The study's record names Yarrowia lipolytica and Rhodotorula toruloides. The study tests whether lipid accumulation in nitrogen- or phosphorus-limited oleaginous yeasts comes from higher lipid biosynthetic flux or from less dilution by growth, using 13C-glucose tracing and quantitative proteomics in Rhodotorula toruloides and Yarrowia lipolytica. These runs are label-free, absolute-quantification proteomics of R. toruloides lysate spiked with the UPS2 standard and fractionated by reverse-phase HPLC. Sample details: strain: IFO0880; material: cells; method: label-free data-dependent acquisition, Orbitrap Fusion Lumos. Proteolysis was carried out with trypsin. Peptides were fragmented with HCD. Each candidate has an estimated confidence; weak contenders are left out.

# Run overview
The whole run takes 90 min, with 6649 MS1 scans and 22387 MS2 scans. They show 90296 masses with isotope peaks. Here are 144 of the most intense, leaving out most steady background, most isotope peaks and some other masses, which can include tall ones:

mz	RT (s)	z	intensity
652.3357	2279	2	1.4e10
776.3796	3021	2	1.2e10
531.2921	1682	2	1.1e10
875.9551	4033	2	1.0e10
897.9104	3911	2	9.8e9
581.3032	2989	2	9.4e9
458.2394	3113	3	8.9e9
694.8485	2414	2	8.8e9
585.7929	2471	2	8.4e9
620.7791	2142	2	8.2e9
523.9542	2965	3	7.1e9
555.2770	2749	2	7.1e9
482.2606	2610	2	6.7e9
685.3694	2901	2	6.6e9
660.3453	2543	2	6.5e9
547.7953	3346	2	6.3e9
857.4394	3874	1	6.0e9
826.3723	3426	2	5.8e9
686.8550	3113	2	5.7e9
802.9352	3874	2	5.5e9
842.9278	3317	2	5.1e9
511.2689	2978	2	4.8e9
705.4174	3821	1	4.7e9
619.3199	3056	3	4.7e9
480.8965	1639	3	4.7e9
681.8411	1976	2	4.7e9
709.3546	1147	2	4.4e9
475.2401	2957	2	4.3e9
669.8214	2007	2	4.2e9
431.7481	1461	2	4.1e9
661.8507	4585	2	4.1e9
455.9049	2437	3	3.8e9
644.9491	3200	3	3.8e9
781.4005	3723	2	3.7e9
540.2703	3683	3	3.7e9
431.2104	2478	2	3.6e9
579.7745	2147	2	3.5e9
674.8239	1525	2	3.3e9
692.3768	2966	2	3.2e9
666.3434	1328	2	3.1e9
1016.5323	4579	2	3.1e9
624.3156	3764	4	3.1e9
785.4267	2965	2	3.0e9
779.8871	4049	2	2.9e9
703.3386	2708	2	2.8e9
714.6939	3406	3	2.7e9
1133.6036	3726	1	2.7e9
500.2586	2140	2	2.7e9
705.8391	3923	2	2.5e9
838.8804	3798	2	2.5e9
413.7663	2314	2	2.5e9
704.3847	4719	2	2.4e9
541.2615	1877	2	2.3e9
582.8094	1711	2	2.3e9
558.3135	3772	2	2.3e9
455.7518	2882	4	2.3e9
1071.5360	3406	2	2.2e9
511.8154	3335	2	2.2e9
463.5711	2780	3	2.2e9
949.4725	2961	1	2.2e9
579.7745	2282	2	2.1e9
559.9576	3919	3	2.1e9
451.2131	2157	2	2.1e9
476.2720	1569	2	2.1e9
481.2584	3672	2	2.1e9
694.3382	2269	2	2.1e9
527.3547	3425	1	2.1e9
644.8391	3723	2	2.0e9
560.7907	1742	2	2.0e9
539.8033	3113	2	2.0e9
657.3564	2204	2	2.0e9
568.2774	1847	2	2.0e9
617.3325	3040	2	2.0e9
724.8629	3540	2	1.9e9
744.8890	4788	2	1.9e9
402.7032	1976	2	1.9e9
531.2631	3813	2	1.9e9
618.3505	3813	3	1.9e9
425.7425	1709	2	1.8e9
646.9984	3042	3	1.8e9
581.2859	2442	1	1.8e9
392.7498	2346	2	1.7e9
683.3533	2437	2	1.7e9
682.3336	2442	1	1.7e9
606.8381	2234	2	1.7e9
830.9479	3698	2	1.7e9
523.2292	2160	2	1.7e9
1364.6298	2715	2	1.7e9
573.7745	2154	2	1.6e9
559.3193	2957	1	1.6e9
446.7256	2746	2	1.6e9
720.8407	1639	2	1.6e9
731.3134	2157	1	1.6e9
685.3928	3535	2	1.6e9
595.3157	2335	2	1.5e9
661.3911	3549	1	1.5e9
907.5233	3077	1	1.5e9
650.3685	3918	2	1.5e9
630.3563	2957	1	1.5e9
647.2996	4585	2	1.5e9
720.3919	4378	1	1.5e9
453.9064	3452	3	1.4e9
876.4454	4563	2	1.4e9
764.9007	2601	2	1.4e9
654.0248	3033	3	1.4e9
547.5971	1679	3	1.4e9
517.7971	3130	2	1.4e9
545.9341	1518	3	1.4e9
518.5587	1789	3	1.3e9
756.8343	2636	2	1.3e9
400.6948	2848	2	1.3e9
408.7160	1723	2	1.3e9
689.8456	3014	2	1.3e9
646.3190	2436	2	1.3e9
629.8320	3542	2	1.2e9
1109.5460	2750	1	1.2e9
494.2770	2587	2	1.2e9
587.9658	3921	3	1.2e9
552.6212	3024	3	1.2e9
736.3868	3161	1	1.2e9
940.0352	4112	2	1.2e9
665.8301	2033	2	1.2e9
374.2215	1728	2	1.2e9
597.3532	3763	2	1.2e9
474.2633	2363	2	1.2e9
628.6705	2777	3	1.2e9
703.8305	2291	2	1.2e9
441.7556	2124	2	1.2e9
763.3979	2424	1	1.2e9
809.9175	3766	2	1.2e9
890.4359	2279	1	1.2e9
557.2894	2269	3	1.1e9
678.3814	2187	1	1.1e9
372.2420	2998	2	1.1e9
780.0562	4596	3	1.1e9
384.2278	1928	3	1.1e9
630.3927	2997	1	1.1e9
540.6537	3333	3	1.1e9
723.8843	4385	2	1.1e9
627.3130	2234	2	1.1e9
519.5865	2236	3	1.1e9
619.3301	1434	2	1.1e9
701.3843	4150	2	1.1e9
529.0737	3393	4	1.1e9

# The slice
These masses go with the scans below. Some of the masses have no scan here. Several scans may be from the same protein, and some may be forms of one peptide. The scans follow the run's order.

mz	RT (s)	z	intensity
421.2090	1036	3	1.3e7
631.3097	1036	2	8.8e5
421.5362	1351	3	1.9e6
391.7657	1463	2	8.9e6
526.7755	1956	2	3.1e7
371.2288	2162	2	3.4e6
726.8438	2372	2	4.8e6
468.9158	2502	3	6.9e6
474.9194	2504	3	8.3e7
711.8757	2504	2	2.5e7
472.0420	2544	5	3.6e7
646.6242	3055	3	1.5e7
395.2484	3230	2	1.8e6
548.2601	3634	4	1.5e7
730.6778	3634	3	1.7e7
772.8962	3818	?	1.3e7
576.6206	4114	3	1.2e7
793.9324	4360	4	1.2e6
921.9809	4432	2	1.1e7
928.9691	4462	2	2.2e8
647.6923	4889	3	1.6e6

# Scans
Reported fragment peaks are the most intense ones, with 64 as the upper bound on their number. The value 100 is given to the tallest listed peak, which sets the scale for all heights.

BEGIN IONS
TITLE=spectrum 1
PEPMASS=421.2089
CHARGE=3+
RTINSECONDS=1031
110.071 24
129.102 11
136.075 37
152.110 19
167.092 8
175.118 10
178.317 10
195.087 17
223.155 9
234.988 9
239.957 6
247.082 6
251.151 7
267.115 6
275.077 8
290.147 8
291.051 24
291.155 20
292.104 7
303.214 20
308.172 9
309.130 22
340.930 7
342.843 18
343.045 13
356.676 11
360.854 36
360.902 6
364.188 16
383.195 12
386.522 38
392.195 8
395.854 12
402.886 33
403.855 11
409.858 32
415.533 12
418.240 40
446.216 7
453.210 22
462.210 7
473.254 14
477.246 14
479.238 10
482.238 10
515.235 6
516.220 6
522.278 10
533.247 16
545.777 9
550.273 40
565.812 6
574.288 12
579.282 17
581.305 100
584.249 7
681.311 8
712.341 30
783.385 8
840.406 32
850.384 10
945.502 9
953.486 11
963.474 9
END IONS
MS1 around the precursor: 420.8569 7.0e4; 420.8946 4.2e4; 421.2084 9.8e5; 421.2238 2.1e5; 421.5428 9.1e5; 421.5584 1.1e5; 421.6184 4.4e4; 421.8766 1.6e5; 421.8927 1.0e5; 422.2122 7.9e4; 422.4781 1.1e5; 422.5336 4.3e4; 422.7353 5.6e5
Sequence: NGHIGAMYDRK
Certainty: near certain, 99%
Protein: BY PROTMAP: gi|472587995|gb|EMS25491.1| mitochondrial ribosomal small-subunit protein Mrp51 [Rhodosporidium toruloides NP11] gi|647401502|emb|CDR47792.1| RHTO0S15e01926g1_1 [Rhodosporidium toruloides] (FGENESH: predicted gene_7.453, A0A0K3CHU2)
Fragment matches:
110.071: imm. H
129.102: y1-H2O
136.075: imm. Y
152.110: y2 2+
167.092: int GH-CO
195.087: int GH
223.155: int HI-CO
251.151: int HI
291.155: y4 2+
292.104: b3-NH3
303.214: y2
308.172: int GHI
309.130: b3
356.676: y5 2+
364.188: y9 3+
383.195: y10 3+
392.195: y6 2+
415.533: precursor-NH3 3+
418.240: y3
462.210: b5-NH3
477.246: y8 2+
479.238: b5
522.278: a6
533.247: b6-NH3
545.777: y9 2+
550.273: b6
574.288: y10 2+
581.305: y4
681.311: b7
712.341: y5
783.385: y6
840.406: y7
953.486: y8

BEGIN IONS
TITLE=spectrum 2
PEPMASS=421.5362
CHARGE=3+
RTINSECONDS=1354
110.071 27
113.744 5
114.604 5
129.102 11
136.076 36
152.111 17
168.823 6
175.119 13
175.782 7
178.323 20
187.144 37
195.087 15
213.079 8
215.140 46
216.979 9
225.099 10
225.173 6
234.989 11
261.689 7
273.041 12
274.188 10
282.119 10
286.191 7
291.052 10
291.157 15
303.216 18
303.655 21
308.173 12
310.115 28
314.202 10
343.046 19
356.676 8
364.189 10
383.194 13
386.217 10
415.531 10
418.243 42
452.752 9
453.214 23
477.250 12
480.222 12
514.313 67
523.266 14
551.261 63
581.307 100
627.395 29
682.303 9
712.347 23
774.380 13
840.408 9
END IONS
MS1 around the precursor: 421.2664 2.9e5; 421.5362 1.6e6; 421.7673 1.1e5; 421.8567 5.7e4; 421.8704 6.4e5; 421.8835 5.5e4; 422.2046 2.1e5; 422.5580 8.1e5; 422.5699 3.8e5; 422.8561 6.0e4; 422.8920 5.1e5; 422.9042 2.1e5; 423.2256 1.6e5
Against scan 1, this peptide measures about 0.98 Da heavier. Shared peaks include that scan's y3, y4, y4 2+, y5, y5 2+, y7, y8 2+ and y9 3+. Shifted by that mass: that scan's b3 to 310.115, b5 to 480.222, b6 to 551.261, b7 to 682.303.
Sequence: N(deam)GHIGAMYDRK
Certainty: near certain, 98%
Protein: BY PROTMAP: gi|472587995|gb|EMS25491.1| mitochondrial ribosomal small-subunit protein Mrp51 [Rhodosporidium toruloides NP11] gi|647401502|emb|CDR47792.1| RHTO0S15e01926g1_1 [Rhodosporidium toruloides] (FGENESH: predicted gene_7.453, A0A0K3CHU2)
Fragment matches:
110.071: imm. H
129.102: y1-H2O
136.076: imm. Y
152.111: y2 2+
195.087: int GH
282.119: a3
286.191: y2-NH3
291.157: y4 2+
303.216: y2
308.173: int GHI
310.115: b3
356.676: y5 2+
364.189: y9 3+
383.194: y6-H2O 2+
415.531: precursor-H2O 3+
418.243: y3
477.250: y8 2+
480.222: b5
523.266: a6
551.261: b6
581.307: y4
682.303: b7
712.347: y5
840.408: y7

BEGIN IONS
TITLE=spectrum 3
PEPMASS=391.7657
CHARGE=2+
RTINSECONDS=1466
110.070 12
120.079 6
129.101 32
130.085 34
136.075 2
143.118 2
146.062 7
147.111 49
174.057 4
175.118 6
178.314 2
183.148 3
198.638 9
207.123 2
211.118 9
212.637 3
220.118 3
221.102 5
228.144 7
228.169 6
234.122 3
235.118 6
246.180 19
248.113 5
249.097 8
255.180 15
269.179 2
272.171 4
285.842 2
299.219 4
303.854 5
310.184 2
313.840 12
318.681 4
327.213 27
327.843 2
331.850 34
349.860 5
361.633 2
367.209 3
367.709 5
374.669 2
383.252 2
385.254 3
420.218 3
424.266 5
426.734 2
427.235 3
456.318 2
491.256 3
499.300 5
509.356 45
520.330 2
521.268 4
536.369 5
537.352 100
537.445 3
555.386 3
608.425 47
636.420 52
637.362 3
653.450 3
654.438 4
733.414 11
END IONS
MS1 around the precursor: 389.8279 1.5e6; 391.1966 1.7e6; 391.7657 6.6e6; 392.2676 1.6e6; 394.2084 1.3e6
Sequence: ARVPIVK
Certainty: toss-up, 55%
Close rivals: another sequence or form [toss-up, 45%]
Protein: polynucleotide adenylyltransferase (RHTO0S_10e05446g, A0A061B6Y4), if the peptide is right
Fragment matches:
129.101: y1-H2O
130.085: y1-NH3
147.111: y1
211.118: b2-NH3
212.637: b4 2+
228.144: b2
228.169: y2-H2O
246.180: y2
269.179: b5 2+
299.219: a3
310.184: b3-NH3
327.213: b3
383.252: precursor-NH3 2+
424.266: b4
456.318: y4
509.356: a5
520.330: b5-NH3
537.352: b5
555.386: y5
608.425: a6
636.420: b6

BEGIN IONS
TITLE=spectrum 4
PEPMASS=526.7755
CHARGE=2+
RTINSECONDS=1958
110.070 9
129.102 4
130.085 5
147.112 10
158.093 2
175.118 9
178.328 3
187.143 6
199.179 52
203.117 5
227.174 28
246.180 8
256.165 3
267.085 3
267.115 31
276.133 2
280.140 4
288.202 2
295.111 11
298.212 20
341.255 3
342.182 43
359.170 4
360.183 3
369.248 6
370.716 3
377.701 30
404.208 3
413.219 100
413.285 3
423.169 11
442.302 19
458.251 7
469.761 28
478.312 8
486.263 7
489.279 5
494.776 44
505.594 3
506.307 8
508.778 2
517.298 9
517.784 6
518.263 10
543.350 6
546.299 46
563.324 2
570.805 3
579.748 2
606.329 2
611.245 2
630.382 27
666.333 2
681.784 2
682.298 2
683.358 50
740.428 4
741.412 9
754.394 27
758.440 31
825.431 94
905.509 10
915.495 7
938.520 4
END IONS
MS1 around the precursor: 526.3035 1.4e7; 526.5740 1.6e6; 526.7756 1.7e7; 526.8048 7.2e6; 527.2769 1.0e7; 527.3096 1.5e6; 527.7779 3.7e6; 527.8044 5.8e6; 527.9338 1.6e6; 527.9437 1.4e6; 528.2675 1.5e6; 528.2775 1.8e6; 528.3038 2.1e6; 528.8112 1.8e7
Sequence: M(ox)FQSTPVVK
Certainty: near certain, 99%
Protein: UTP--glucose-1-phosphate uridylyltransferase (FGENESH: predicted gene_17.195, A0A0K3CVX1)
Fragment matches:
129.102: y1-H2O
130.085: y1-NH3
147.112: y1
246.180: y2
267.115: a2
295.111: b2
359.170: b3-CH4SO
370.716: y7-H2O 2+
423.169: b3
442.302: y4
494.776: precursor-CH4SO 2+
518.263: precursor-NH3 2+
543.350: y5
611.245: b5
630.382: y6
740.428: y7-H2O
741.412: y7-NH3
758.440: y7
905.509: y8

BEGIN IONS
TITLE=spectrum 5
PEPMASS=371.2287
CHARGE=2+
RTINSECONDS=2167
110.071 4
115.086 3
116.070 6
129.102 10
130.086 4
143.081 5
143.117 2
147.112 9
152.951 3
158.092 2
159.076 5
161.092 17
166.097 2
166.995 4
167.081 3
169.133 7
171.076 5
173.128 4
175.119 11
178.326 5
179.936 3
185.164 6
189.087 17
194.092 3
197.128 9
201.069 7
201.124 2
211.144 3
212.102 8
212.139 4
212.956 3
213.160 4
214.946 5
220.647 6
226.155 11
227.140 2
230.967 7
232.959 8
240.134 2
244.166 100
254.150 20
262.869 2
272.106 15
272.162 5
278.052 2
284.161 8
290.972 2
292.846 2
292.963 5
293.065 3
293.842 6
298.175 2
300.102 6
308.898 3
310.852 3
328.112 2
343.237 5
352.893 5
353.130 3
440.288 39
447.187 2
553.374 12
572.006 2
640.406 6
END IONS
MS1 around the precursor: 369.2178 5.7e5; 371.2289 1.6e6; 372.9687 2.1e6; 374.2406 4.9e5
Sequence: TSIPVPK
Certainty: near certain, 99%
Protein: Phosphotransferase family protein (FGENESH: predicted gene_3.579, A0A0K3CCB8)
Fragment matches:
129.102: y1-H2O
130.086: y1-NH3
147.112: y1
161.092: a2
169.133: int PV-CO
171.076: b2-H2O
173.128: int SI-CO
189.087: b2
197.128: int PV
201.124: int SI
211.144: int IP
220.647: y4 2+
226.155: y2-H2O
227.140: y2-NH3
244.166: y2
284.161: b3-H2O
298.175: int SIP
343.237: y3
440.288: y4
553.374: y5
640.406: y6

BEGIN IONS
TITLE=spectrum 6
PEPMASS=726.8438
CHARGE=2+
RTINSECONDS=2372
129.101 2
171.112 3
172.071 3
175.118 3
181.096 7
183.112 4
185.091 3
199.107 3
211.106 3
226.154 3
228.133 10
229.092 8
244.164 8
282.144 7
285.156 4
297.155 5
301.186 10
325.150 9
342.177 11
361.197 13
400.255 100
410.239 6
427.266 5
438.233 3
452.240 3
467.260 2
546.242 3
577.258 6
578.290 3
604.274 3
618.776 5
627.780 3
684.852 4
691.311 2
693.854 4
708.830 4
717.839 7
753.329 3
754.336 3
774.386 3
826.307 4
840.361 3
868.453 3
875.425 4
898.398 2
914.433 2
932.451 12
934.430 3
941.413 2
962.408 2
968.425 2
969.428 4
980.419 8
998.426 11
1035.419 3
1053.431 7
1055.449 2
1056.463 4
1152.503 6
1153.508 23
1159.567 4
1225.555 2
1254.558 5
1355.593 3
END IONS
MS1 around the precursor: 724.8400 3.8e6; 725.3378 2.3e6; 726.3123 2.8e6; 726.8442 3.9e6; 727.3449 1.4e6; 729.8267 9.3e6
Sequence: LNGGLGTTMGC(triox)VGPK
Certainty: likely, 80%
Close rivals: another sequence or form [long shot, 20%]
Protein: UTP--glucose-1-phosphate uridylyltransferase (FGENESH: predicted gene_17.195, A0A0K3CVX1), if the peptide is right
Fragment matches:
129.101: y1-H2O
171.112: int GL
172.071: int NG
211.106: b2-NH3
226.154: y2-H2O
228.133: b2
229.092: int NGG
244.164: y2
285.156: b3
301.186: y3
325.150: b4-NH3
342.177: b4
400.255: y4
438.233: b5-NH3
604.274: y13-H2O 2+
717.839: precursor-H2O 2+
840.361: y8
941.413: y9
980.419: y10-H2O
998.426: y10
1035.419: b11-H2O
1053.431: b11
1152.503: b12
1225.555: y13

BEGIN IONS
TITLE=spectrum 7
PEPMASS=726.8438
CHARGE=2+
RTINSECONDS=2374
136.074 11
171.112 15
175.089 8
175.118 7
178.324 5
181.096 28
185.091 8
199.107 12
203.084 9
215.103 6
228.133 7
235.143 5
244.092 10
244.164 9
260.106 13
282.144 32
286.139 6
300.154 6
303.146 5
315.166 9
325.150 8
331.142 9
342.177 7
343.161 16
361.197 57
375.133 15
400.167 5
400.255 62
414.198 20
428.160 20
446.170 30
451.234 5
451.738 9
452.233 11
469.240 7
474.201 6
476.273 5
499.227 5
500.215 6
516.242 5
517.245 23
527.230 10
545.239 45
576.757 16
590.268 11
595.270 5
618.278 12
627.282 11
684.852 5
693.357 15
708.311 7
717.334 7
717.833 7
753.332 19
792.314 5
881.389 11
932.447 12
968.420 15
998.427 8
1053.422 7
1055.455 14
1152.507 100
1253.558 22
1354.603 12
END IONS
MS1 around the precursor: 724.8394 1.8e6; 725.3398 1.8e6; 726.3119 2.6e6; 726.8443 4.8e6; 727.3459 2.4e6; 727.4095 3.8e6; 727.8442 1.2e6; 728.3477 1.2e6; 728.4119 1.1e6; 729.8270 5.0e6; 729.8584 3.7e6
Sequence: not identified

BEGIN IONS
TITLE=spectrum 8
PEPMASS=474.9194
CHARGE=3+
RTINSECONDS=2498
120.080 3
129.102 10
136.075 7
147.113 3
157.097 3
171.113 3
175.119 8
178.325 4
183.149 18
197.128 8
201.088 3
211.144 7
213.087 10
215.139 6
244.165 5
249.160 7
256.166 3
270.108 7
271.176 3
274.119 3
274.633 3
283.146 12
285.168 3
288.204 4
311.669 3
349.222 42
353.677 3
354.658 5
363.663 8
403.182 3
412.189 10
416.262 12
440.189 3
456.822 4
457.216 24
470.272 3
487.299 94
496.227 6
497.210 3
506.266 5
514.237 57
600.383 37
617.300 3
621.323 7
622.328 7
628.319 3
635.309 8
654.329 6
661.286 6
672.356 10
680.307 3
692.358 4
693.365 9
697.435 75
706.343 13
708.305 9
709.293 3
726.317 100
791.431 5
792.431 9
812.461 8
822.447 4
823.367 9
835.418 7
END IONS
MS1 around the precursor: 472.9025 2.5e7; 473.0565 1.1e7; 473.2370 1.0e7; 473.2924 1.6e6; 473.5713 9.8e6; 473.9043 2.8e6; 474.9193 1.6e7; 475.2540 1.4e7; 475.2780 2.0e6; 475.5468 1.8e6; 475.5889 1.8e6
Sequence: RQGDGPDPIAQLR
Certainty: near certain, 99%
Protein: BY PROTMAP: gi|472587995|gb|EMS25491.1| mitochondrial ribosomal small-subunit protein Mrp51 [Rhodosporidium toruloides NP11] gi|647401502|emb|CDR47792.1| RHTO0S15e01926g1_1 [Rhodosporidium toruloides] (FGENESH: predicted gene_7.453, A0A0K3CHU2)
Fragment matches:
175.119: y1
183.149: int PI-CO
211.144: int PI
213.087: int PD
270.108: int DGP
271.176: y2-NH3
285.168: b2
288.204: y2
349.222: y6 2+
354.658: b7-H2O 2+
363.663: b7 2+
403.182: b8-H2O 2+
412.189: b8 2+
416.262: y3
440.189: b4-NH3
457.216: b4
470.272: y4-NH3
487.299: y4
496.227: b5-H2O
497.210: b5-NH3
514.237: b5
600.383: y5
697.435: y6
708.305: b7-H2O
709.293: b7-NH3
726.317: b7
812.461: y7
823.367: b8

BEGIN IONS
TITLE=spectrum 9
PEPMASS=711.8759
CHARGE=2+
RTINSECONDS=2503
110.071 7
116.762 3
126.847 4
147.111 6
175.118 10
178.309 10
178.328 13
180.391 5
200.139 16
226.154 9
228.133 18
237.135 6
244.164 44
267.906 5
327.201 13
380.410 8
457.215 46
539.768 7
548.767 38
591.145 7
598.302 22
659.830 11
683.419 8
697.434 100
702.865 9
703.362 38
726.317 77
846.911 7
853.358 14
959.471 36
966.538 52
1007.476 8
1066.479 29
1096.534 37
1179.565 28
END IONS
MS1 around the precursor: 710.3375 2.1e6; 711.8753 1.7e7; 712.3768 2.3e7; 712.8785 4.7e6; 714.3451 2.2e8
Same neutral mass as scan 8, at another charge and at about the same time. Recurring here: that scan's b4, b7, y1 and y6.
Sequence: RQGDGPDPIAQLR
Certainty: very likely, 90%
Protein: BY PROTMAP: gi|472587995|gb|EMS25491.1| mitochondrial ribosomal small-subunit protein Mrp51 [Rhodosporidium toruloides NP11] gi|647401502|emb|CDR47792.1| RHTO0S15e01926g1_1 [Rhodosporidium toruloides] (FGENESH: predicted gene_7.453, A0A0K3CHU2)
Fragment matches:
175.118: y1
457.215: b4
697.434: y6
702.865: precursor-H2O 2+
703.362: precursor-NH3 2+
726.317: b7
966.538: y9
1007.476: b10

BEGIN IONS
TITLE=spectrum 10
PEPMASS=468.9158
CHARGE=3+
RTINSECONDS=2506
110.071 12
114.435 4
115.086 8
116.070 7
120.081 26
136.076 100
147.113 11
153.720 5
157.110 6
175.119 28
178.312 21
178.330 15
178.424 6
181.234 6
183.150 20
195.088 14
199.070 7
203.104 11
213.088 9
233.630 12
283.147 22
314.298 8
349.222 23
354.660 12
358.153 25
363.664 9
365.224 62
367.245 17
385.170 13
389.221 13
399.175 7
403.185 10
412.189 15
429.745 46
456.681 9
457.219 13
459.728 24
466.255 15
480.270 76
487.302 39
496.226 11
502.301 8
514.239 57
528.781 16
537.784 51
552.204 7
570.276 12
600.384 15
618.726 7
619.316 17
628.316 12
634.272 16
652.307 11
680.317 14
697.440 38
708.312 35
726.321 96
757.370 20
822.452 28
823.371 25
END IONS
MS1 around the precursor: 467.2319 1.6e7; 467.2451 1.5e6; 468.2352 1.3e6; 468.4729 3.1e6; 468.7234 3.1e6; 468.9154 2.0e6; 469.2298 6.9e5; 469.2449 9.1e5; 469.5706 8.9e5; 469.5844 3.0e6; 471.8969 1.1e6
Compared with scan 8, this peptide measures about 18.01 Da lighter. Recurring here: that scan's b4, b5, y1, y4, y5, y6 and y6 2+. Moved by the same mass, divided by the ion's charge: scan 8's b7 to 708.312, b7 2+ to 354.660, b8 2+ to 403.185.
Sequence: RQGDGPD(-h2o)PIAQLR
Certainty: very likely, 85%
Close rivals: another sequence or form [long shot, 15%]
Protein: BY PROTMAP: gi|472587995|gb|EMS25491.1| mitochondrial ribosomal small-subunit protein Mrp51 [Rhodosporidium toruloides NP11] gi|647401502|emb|CDR47792.1| RHTO0S15e01926g1_1 [Rhodosporidium toruloides] (FGENESH: predicted gene_7.453, A0A0K3CHU2)
Fragment matches:
157.110: y1-H2O
175.119: y1
349.222: y6 2+
354.660: b7 2+
389.221: y7-NH3 2+
403.185: b8 2+
457.219: b4
459.728: b9 2+
466.255: y9-NH3 2+
487.302: y4
496.226: b5-H2O
514.239: b5
600.384: y5
680.317: a7
697.440: y6
708.312: b7

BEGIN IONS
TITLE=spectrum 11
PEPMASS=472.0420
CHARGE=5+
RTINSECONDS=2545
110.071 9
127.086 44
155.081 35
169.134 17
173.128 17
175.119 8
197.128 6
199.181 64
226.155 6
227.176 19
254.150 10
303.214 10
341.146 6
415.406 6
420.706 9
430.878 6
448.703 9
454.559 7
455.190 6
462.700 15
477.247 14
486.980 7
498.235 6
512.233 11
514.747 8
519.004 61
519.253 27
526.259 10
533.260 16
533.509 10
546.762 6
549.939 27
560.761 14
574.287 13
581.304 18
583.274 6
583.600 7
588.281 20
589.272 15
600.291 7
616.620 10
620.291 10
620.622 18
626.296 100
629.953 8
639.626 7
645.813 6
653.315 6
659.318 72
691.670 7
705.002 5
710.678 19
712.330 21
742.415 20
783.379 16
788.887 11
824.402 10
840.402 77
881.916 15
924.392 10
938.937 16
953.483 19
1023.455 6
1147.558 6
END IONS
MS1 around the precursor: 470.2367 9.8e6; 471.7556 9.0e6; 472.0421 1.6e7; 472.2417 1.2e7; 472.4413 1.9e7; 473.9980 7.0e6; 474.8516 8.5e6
Against scan 2, the neutral mass is about 1093.59 Da heavier. Recurring here: that scan's y2, y4, y7 and y8 2+.
Sequence: ILGPVNDAASRN(deam)GHIGAMYDRK
Certainty: very likely, 95%
Protein: BY PROTMAP: gi|472587995|gb|EMS25491.1| mitochondrial ribosomal small-subunit protein Mrp51 [Rhodosporidium toruloides NP11] gi|647401502|emb|CDR47792.1| RHTO0S15e01926g1_1 [Rhodosporidium toruloides] (FGENESH: predicted gene_7.453, A0A0K3CHU2)
Fragment matches:
110.071: imm. H
127.086: int GP-CO
155.081: int GP
169.134: int PV-CO
197.128: int PV
199.181: a2
227.176: b2
254.150: int GPV
303.214: y2
415.406: y19 5+
420.706: y7 2+
477.247: y8 2+
526.259: y14 3+
549.939: y15 3+
574.287: y10 2+
581.304: y4
588.281: y16 3+
626.296: y17 3+
659.318: y18 3+
691.670: y19 3+
710.678: y20 3+
783.379: y6
788.887: y14 2+
824.402: y15 2+
840.402: y7
881.916: y16 2+
938.937: y17 2+
953.483: y8
1147.558: y10

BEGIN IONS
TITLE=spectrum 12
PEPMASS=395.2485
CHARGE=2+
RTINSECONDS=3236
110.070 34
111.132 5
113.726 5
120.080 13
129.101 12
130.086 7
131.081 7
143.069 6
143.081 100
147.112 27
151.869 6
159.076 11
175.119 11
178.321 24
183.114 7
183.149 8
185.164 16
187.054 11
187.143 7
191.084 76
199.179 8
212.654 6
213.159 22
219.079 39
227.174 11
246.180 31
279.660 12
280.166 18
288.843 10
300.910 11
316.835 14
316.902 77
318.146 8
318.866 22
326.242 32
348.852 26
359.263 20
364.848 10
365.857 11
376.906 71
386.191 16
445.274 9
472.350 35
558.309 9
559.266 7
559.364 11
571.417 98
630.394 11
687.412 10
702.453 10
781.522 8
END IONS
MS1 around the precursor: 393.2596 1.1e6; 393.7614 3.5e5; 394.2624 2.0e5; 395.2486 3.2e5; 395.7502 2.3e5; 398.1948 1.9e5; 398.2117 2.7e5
Sequence: SMVLLVK
Certainty: near certain, 99%
Protein: polynucleotide adenylyltransferase (RHTO0S_10e05446g, A0A061B6Y4)
Fragment matches:
129.101: y1-H2O
130.086: y1-NH3
147.112: y1
191.084: a2
219.079: b2
246.180: y2
318.146: b3
326.242: int VLL
359.263: y3
472.350: y4
571.417: y5
702.453: y6

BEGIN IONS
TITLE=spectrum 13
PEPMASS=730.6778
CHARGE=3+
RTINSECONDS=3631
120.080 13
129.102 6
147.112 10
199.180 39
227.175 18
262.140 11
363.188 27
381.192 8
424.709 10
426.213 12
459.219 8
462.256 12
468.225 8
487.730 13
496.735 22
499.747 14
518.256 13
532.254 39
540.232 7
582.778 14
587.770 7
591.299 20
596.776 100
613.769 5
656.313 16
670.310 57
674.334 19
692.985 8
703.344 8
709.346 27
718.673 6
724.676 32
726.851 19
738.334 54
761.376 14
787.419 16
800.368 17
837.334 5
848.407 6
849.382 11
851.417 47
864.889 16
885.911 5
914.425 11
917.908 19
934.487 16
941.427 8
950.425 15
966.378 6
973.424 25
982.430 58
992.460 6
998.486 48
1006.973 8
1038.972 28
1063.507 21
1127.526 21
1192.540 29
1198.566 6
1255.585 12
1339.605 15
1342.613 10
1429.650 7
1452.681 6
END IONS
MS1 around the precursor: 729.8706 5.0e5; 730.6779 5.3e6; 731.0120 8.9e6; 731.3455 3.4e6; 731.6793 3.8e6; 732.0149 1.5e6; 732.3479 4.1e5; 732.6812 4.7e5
Sequence: ILEHMHSSGAEFLM(ox)EVTDK
Certainty: near certain, 99%
Protein: UTP--glucose-1-phosphate uridylyltransferase (FGENESH: predicted gene_17.195, A0A0K3CVX1)
Fragment matches:
120.080: imm. F
129.102: y1-H2O
147.112: y1
199.180: a2
227.175: b2
262.140: y2
363.188: y3
381.192: b6 2+
424.709: b7 2+
426.213: y7 2+
459.219: b8-H2O 2+
462.256: y4
468.225: b8 2+
487.730: b9-H2O 2+
496.735: b9 2+
499.747: y8 2+
532.254: b10 2+
587.770: b11-H2O 2+
591.299: y5
596.776: b11 2+
670.310: b12 2+
674.334: y6-CH4SO
692.985: y18 3+
709.346: precursor-CH4SO 3+
724.676: precursor-H2O 3+
726.851: b13 2+
738.334: y6
761.376: b6
787.419: y7-CH4SO
800.368: b14 2+
848.407: b7
849.382: y15 2+
851.417: y7
864.889: b15 2+
885.911: y16-CH4SO 2+
914.425: b16 2+
917.908: y16 2+
934.487: y8-CH4SO
950.425: y17-CH4SO 2+
973.424: y17-H2O 2+
982.430: y17 2+
992.460: b9
998.486: y8
1006.973: y18-CH4SO 2+
1038.972: y18 2+
1063.507: b10
1127.526: y9
1192.540: b11
1198.566: y10
1255.585: y11
1339.605: b12
1342.613: y12
1429.650: y13
1452.681: b13

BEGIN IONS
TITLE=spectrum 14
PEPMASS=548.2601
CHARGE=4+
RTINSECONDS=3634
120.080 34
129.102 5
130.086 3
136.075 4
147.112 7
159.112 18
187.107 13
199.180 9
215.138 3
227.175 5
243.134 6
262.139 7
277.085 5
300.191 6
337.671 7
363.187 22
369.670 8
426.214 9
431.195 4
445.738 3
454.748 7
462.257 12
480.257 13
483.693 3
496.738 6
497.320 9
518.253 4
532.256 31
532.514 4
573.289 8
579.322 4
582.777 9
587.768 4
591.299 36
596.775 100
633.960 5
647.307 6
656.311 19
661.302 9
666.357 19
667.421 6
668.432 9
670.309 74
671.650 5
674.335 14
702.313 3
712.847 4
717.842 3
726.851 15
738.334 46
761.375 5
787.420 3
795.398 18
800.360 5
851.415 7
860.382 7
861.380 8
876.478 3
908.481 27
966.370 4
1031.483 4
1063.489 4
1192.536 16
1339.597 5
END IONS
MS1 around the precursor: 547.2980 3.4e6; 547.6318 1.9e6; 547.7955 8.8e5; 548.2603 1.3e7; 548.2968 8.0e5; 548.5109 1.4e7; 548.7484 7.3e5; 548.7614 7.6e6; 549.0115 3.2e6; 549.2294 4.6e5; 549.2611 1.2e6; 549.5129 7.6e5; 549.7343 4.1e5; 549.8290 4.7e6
The same neutral mass as scan 13, at another charge and at about the same time. Recurring here: scan 13's y1, y2, y3, y4, y5, y6, y7 and y7 2+.
Sequence: ILEHMHSSGAEFLM(ox)EVTDK
Certainty: near certain, 99%
Protein: UTP--glucose-1-phosphate uridylyltransferase (FGENESH: predicted gene_17.195, A0A0K3CVX1)
Fragment matches:
120.080: imm. F
129.102: y1-H2O
130.086: y1-NH3
147.112: y1
199.180: a2
215.138: int LE-CO
227.175: b2
243.134: int LE
262.139: y2
277.085: int M(ox)E
337.671: y6-CH4SO 2+
363.187: y3
369.670: y6 2+
426.214: y7 2+
462.257: y4
496.738: b9 2+
532.256: b10 2+
573.289: y5-H2O
587.768: b11-H2O 2+
591.299: y5
596.775: b11 2+
661.302: b12-H2O 2+
670.309: b12 2+
674.335: y6-CH4SO
717.842: b13-H2O 2+
726.851: b13 2+
738.334: y6
761.375: b6
787.420: y7-CH4SO
800.360: b14 2+
851.415: y7
1063.489: b10
1192.536: b11
1339.597: b12

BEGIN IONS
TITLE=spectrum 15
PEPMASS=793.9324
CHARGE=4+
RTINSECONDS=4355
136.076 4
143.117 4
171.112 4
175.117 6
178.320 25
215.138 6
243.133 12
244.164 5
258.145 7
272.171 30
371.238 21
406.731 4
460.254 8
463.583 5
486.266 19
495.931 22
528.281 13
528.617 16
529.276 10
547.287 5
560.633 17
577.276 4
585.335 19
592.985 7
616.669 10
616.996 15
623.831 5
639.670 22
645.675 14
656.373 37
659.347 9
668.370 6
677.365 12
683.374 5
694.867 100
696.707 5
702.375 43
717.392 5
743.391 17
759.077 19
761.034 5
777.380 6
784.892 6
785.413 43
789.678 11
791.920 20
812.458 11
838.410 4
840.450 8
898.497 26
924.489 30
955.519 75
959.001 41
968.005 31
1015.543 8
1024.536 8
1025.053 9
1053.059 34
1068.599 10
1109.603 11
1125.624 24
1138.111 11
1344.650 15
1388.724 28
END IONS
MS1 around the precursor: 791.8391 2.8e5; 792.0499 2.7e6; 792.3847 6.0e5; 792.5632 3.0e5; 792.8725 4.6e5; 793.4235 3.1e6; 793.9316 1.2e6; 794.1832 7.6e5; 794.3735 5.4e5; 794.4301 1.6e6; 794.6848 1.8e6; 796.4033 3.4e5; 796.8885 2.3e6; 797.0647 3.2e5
Sequence: RSSIATPVPAEHAAPPPPASLGLGLEAVDVPR
Certainty: likely, 65%
Close rivals: RSSLATPVPAEHAAPPPPASLGLGLEAVDVPR [long shot, 35%]
Protein: Proteophosphoglycan 5 (FGENESH: predicted gene_3.106, A0A0K3C7X3)
Fragment matches, assuming the first:
143.117: int LG-CO
171.112: int LG
175.117: y1
215.138: int LE-CO
243.133: int LE
258.145: int SLG
272.171: y2
371.238: y3
406.731: b8 2+
460.254: int PPPPA
463.583: b14 3+
486.266: y4
495.931: b15 3+
528.281: b16 3+
528.617: b16 3+ isotope
547.287: int PPPPAS
560.633: b17 3+
577.276: int PAEHAA
585.335: y5
592.985: b18 3+
616.669: b19 3+
623.831: b12 2+
645.675: b20 3+
656.373: y6
659.347: b13 2+
683.374: b21 3+
694.867: b14 2+
702.375: b22 3+
743.391: b15 2+
759.077: b24 3+
785.413: y7
789.678: precursor-NH3 4+
791.920: b16 2+
812.458: b8
840.450: b17 2+
898.497: y8
924.489: b19 2+
955.519: y9
959.001: b20-H2O 2+
968.005: b20 2+
1015.543: b21-H2O 2+
1053.059: b22 2+
1068.599: y10
1109.603: b11
1125.624: y11
1138.111: b24 2+
1388.724: b14

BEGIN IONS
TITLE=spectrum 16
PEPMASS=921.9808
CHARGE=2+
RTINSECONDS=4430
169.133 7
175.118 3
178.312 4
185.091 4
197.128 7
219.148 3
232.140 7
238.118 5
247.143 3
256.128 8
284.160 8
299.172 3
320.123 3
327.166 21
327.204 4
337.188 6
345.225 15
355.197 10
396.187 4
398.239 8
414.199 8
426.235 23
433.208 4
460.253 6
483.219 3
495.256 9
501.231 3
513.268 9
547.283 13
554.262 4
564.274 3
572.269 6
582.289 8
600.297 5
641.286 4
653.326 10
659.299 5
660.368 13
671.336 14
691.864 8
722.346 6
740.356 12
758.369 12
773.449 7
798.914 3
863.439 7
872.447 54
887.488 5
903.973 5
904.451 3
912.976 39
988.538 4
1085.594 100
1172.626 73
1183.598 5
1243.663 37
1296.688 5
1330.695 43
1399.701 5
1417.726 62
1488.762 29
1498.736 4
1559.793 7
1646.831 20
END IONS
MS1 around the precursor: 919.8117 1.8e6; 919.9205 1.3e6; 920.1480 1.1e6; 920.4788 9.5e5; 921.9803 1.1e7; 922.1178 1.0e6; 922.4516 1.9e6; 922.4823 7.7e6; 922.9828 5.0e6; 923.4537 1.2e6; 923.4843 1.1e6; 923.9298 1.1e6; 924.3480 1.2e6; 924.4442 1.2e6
Sequence: VPSAASSASPTNILSDLGR
Certainty: near certain, 99%
Protein: Proteophosphoglycan 5 (FGENESH: predicted gene_3.106, A0A0K3C7X3)
Fragment matches:
169.133: a2
175.118: y1
185.091: int PS
197.128: b2
232.140: y2
238.118: int PSA-H2O
256.128: int PSA
284.160: b3
327.166: int PSAA
327.204: a4
337.188: b4-H2O
345.225: y3
355.197: b4
398.239: a5
414.199: int PSAAS
426.235: b5
460.253: y4
495.256: b6-H2O
501.231: int PSAASS
513.268: b6
547.283: y5
582.289: b7-H2O
600.297: b7
653.326: b8-H2O
660.368: y6
671.336: b8
740.356: b9-H2O
758.369: b9
773.449: y7
863.439: y18-H2O 2+
872.447: y18 2+
887.488: y8
912.976: precursor-H2O 2+
988.538: y9
1085.594: y10
1172.626: y11
1183.598: b13
1243.663: y12
1296.688: b14
1330.695: y13
1417.726: y14
1488.762: y15
1498.736: b16
1559.793: y16
1646.831: y17

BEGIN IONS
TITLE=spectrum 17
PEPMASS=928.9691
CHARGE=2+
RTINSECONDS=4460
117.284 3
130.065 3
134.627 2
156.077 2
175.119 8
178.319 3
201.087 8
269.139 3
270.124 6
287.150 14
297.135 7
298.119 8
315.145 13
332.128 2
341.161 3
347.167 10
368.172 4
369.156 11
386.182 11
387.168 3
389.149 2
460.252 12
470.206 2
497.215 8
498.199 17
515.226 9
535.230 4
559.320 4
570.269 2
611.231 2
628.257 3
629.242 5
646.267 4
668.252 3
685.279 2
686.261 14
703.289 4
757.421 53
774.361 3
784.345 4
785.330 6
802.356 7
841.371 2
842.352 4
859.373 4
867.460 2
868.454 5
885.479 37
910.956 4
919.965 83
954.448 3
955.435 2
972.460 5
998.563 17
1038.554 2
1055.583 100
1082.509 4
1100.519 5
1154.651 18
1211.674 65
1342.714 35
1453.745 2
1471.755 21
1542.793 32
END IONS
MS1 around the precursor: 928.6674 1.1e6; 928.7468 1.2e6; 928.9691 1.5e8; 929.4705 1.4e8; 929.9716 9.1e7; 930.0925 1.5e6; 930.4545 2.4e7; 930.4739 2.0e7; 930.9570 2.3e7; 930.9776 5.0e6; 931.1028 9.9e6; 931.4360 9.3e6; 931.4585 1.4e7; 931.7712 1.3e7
Sequence: QWAEMGVGIQPTVLGDR
Certainty: near certain, 99%
Protein: BY PROTMAP: gi|472587995|gb|EMS25491.1| mitochondrial ribosomal small-subunit protein Mrp51 [Rhodosporidium toruloides NP11] gi|647401502|emb|CDR47792.1| RHTO0S15e01926g1_1 [Rhodosporidium toruloides] (FGENESH: predicted gene_7.453, A0A0K3CHU2)
Fragment matches:
175.119: y1
201.087: int AE
287.150: a2
297.135: b2-H2O
298.119: b2-NH3
315.145: b2
332.128: int AEM
347.167: y3
368.172: b3-H2O
369.156: b3-NH3
386.182: b3
387.168: int WAE
389.149: int AEMG
460.252: y4
497.215: b4-H2O
498.199: b4-NH3
515.226: b4
559.320: y5
628.257: b5-H2O
629.242: b5-NH3
646.267: b5
685.279: b6-H2O
686.261: b6-NH3
703.289: b6
757.421: y7
774.361: a7
784.345: b7-H2O
785.330: b7-NH3
802.356: b7
841.371: b8-H2O
842.352: b8-NH3
859.373: b8
867.460: y8-H2O
868.454: y8-NH3
885.479: y8
919.965: precursor-H2O 2+
954.448: b9-H2O
955.435: b9-NH3
972.460: b9
998.563: y9
1038.554: y10-NH3
1055.583: y10
1082.509: b10-H2O
1100.519: b10
1154.651: y11
1211.674: y12
1342.714: y13
1453.745: y14-H2O
1471.755: y14
1542.793: y15

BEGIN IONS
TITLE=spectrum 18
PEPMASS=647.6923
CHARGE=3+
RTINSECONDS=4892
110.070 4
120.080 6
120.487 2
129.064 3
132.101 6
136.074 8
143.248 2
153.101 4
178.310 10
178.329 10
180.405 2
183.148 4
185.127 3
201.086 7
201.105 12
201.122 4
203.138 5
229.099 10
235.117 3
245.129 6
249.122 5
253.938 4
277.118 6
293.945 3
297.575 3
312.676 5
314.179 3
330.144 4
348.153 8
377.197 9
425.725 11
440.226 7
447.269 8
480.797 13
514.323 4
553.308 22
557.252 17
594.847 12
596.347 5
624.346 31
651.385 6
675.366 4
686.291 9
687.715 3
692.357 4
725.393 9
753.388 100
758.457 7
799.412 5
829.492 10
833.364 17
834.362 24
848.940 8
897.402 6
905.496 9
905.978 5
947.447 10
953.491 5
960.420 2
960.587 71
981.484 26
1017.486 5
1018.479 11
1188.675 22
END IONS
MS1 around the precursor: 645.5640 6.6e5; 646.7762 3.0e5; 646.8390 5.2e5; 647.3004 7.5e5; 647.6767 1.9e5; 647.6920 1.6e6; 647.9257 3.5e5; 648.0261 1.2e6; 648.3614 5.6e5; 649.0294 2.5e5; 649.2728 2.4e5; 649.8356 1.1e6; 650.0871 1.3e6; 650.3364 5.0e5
Sequence: RDPALAEPMPLVHPTLAL
Certainty: near certain, 99%
Protein: BY PROTMAP: gi|472587995|gb|EMS25491.1| mitochondrial ribosomal small-subunit protein Mrp51 [Rhodosporidium toruloides NP11] gi|647401502|emb|CDR47792.1| RHTO0S15e01926g1_1 [Rhodosporidium toruloides] (FGENESH: predicted gene_7.453, A0A0K3CHU2)
Fragment matches:
110.070: imm. H
132.101: y1
185.127: y2-H2O
201.086: int AE
201.105: int PM-CO
203.138: y2
229.099: int PM
235.117: int HP
312.676: b6 2+
377.197: b7 2+
425.725: b8 2+
440.226: b4
447.269: int PLVH
480.797: y9 2+
514.323: y5
553.308: b5
594.847: y11 2+
596.347: a6
624.346: b6
651.385: y6
675.366: int PMPLVH
725.393: a7
753.388: b7
905.496: b17 2+
953.491: a9
960.587: y9
981.484: b9
1188.675: y11

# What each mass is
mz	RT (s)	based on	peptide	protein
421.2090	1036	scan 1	NGHIGAMYDRK	BY PROTMAP: gi|472587995|gb|EMS25491.1| mitochondrial ribosomal small-subunit protein Mrp51 [Rhodosporidium toruloides NP11] gi|647401502|emb|CDR47792.1| RHTO0S15e01926g1_1 [Rhodosporidium toruloides] (A0A0K3CHU2)
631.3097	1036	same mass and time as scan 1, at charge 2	NGHIGAMYDRK	BY PROTMAP: gi|472587995|gb|EMS25491.1| mitochondrial ribosomal small-subunit protein Mrp51 [Rhodosporidium toruloides NP11] gi|647401502|emb|CDR47792.1| RHTO0S15e01926g1_1 [Rhodosporidium toruloides] (A0A0K3CHU2)
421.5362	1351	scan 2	N(deam)GHIGAMYDRK	BY PROTMAP: gi|472587995|gb|EMS25491.1| mitochondrial ribosomal small-subunit protein Mrp51 [Rhodosporidium toruloides NP11] gi|647401502|emb|CDR47792.1| RHTO0S15e01926g1_1 [Rhodosporidium toruloides] (A0A0K3CHU2)
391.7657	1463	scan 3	ARVPIVK (uncertain)	polynucleotide adenylyltransferase (A0A061B6Y4), if the peptide is right
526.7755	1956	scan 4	M(ox)FQSTPVVK	UTP--glucose-1-phosphate uridylyltransferase (A0A0K3CVX1)
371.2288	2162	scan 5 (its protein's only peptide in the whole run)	TSIPVPK	Phosphotransferase family protein (A0A0K3CCB8) (rests on one peptide)
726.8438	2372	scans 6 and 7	LNGGLGTTMGC(triox)VGPK (uncertain)	UTP--glucose-1-phosphate uridylyltransferase (A0A0K3CVX1), if the peptide is right
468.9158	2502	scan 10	RQGDGPD(-h2o)PIAQLR	BY PROTMAP: gi|472587995|gb|EMS25491.1| mitochondrial ribosomal small-subunit protein Mrp51 [Rhodosporidium toruloides NP11] gi|647401502|emb|CDR47792.1| RHTO0S15e01926g1_1 [Rhodosporidium toruloides] (A0A0K3CHU2)
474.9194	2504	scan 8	RQGDGPDPIAQLR	BY PROTMAP: gi|472587995|gb|EMS25491.1| mitochondrial ribosomal small-subunit protein Mrp51 [Rhodosporidium toruloides NP11] gi|647401502|emb|CDR47792.1| RHTO0S15e01926g1_1 [Rhodosporidium toruloides] (A0A0K3CHU2)
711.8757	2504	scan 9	RQGDGPDPIAQLR	BY PROTMAP: gi|472587995|gb|EMS25491.1| mitochondrial ribosomal small-subunit protein Mrp51 [Rhodosporidium toruloides NP11] gi|647401502|emb|CDR47792.1| RHTO0S15e01926g1_1 [Rhodosporidium toruloides] (A0A0K3CHU2)
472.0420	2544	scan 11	ILGPVNDAASRN(deam)GHIGAMYDRK	BY PROTMAP: gi|472587995|gb|EMS25491.1| mitochondrial ribosomal small-subunit protein Mrp51 [Rhodosporidium toruloides NP11] gi|647401502|emb|CDR47792.1| RHTO0S15e01926g1_1 [Rhodosporidium toruloides] (A0A0K3CHU2)
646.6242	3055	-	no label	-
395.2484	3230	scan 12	SMVLLVK	polynucleotide adenylyltransferase (A0A061B6Y4)
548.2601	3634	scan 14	ILEHMHSSGAEFLM(ox)EVTDK	UTP--glucose-1-phosphate uridylyltransferase (A0A0K3CVX1)
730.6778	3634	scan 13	ILEHMHSSGAEFLM(ox)EVTDK	UTP--glucose-1-phosphate uridylyltransferase (A0A0K3CVX1)
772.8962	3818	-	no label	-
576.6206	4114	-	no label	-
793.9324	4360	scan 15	RSSIATPVPAEHAAPPPPASLGLGLEAVDVPR (I or L uncertain)	Proteophosphoglycan 5 (A0A0K3C7X3)
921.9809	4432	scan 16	VPSAASSASPTNILSDLGR	Proteophosphoglycan 5 (A0A0K3C7X3)
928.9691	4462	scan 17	QWAEMGVGIQPTVLGDR	BY PROTMAP: gi|472587995|gb|EMS25491.1| mitochondrial ribosomal small-subunit protein Mrp51 [Rhodosporidium toruloides NP11] gi|647401502|emb|CDR47792.1| RHTO0S15e01926g1_1 [Rhodosporidium toruloides] (A0A0K3CHU2)
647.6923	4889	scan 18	RDPALAEPMPLVHPTLAL	BY PROTMAP: gi|472587995|gb|EMS25491.1| mitochondrial ribosomal small-subunit protein Mrp51 [Rhodosporidium toruloides NP11] gi|647401502|emb|CDR47792.1| RHTO0S15e01926g1_1 [Rhodosporidium toruloides] (A0A0K3CHU2)

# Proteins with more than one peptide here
- Scans 1, 2, 8, 9, 10, 11, 17 and 18: 5 peptides of BY PROTMAP: gi|472587995|gb|EMS25491.1| mitochondrial ribosomal small-subunit protein Mrp51 [Rhodosporidium toruloides NP11] gi|647401502|emb|CDR47792.1| RHTO0S15e01926g1_1 [Rhodosporidium toruloides] (FGENESH: predicted gene_7.453, A0A0K3CHU2). These scans cover residues 91-107, 298-315, 335-356 and 531-543 of its 593 residues.
- Scans 4, 13 and 14: 2 peptides of UTP--glucose-1-phosphate uridylyltransferase (FGENESH: predicted gene_17.195, A0A0K3CVX1). These scans cover residues 255-273 and 411-419 of its 1046 residues. Scan 6 may belong here too.
- Scans 15 and 16: 2 peptides of Proteophosphoglycan 5 (FGENESH: predicted gene_3.106, A0A0K3C7X3). These scans cover residues 477-495 and 864-895 of its 1156 residues.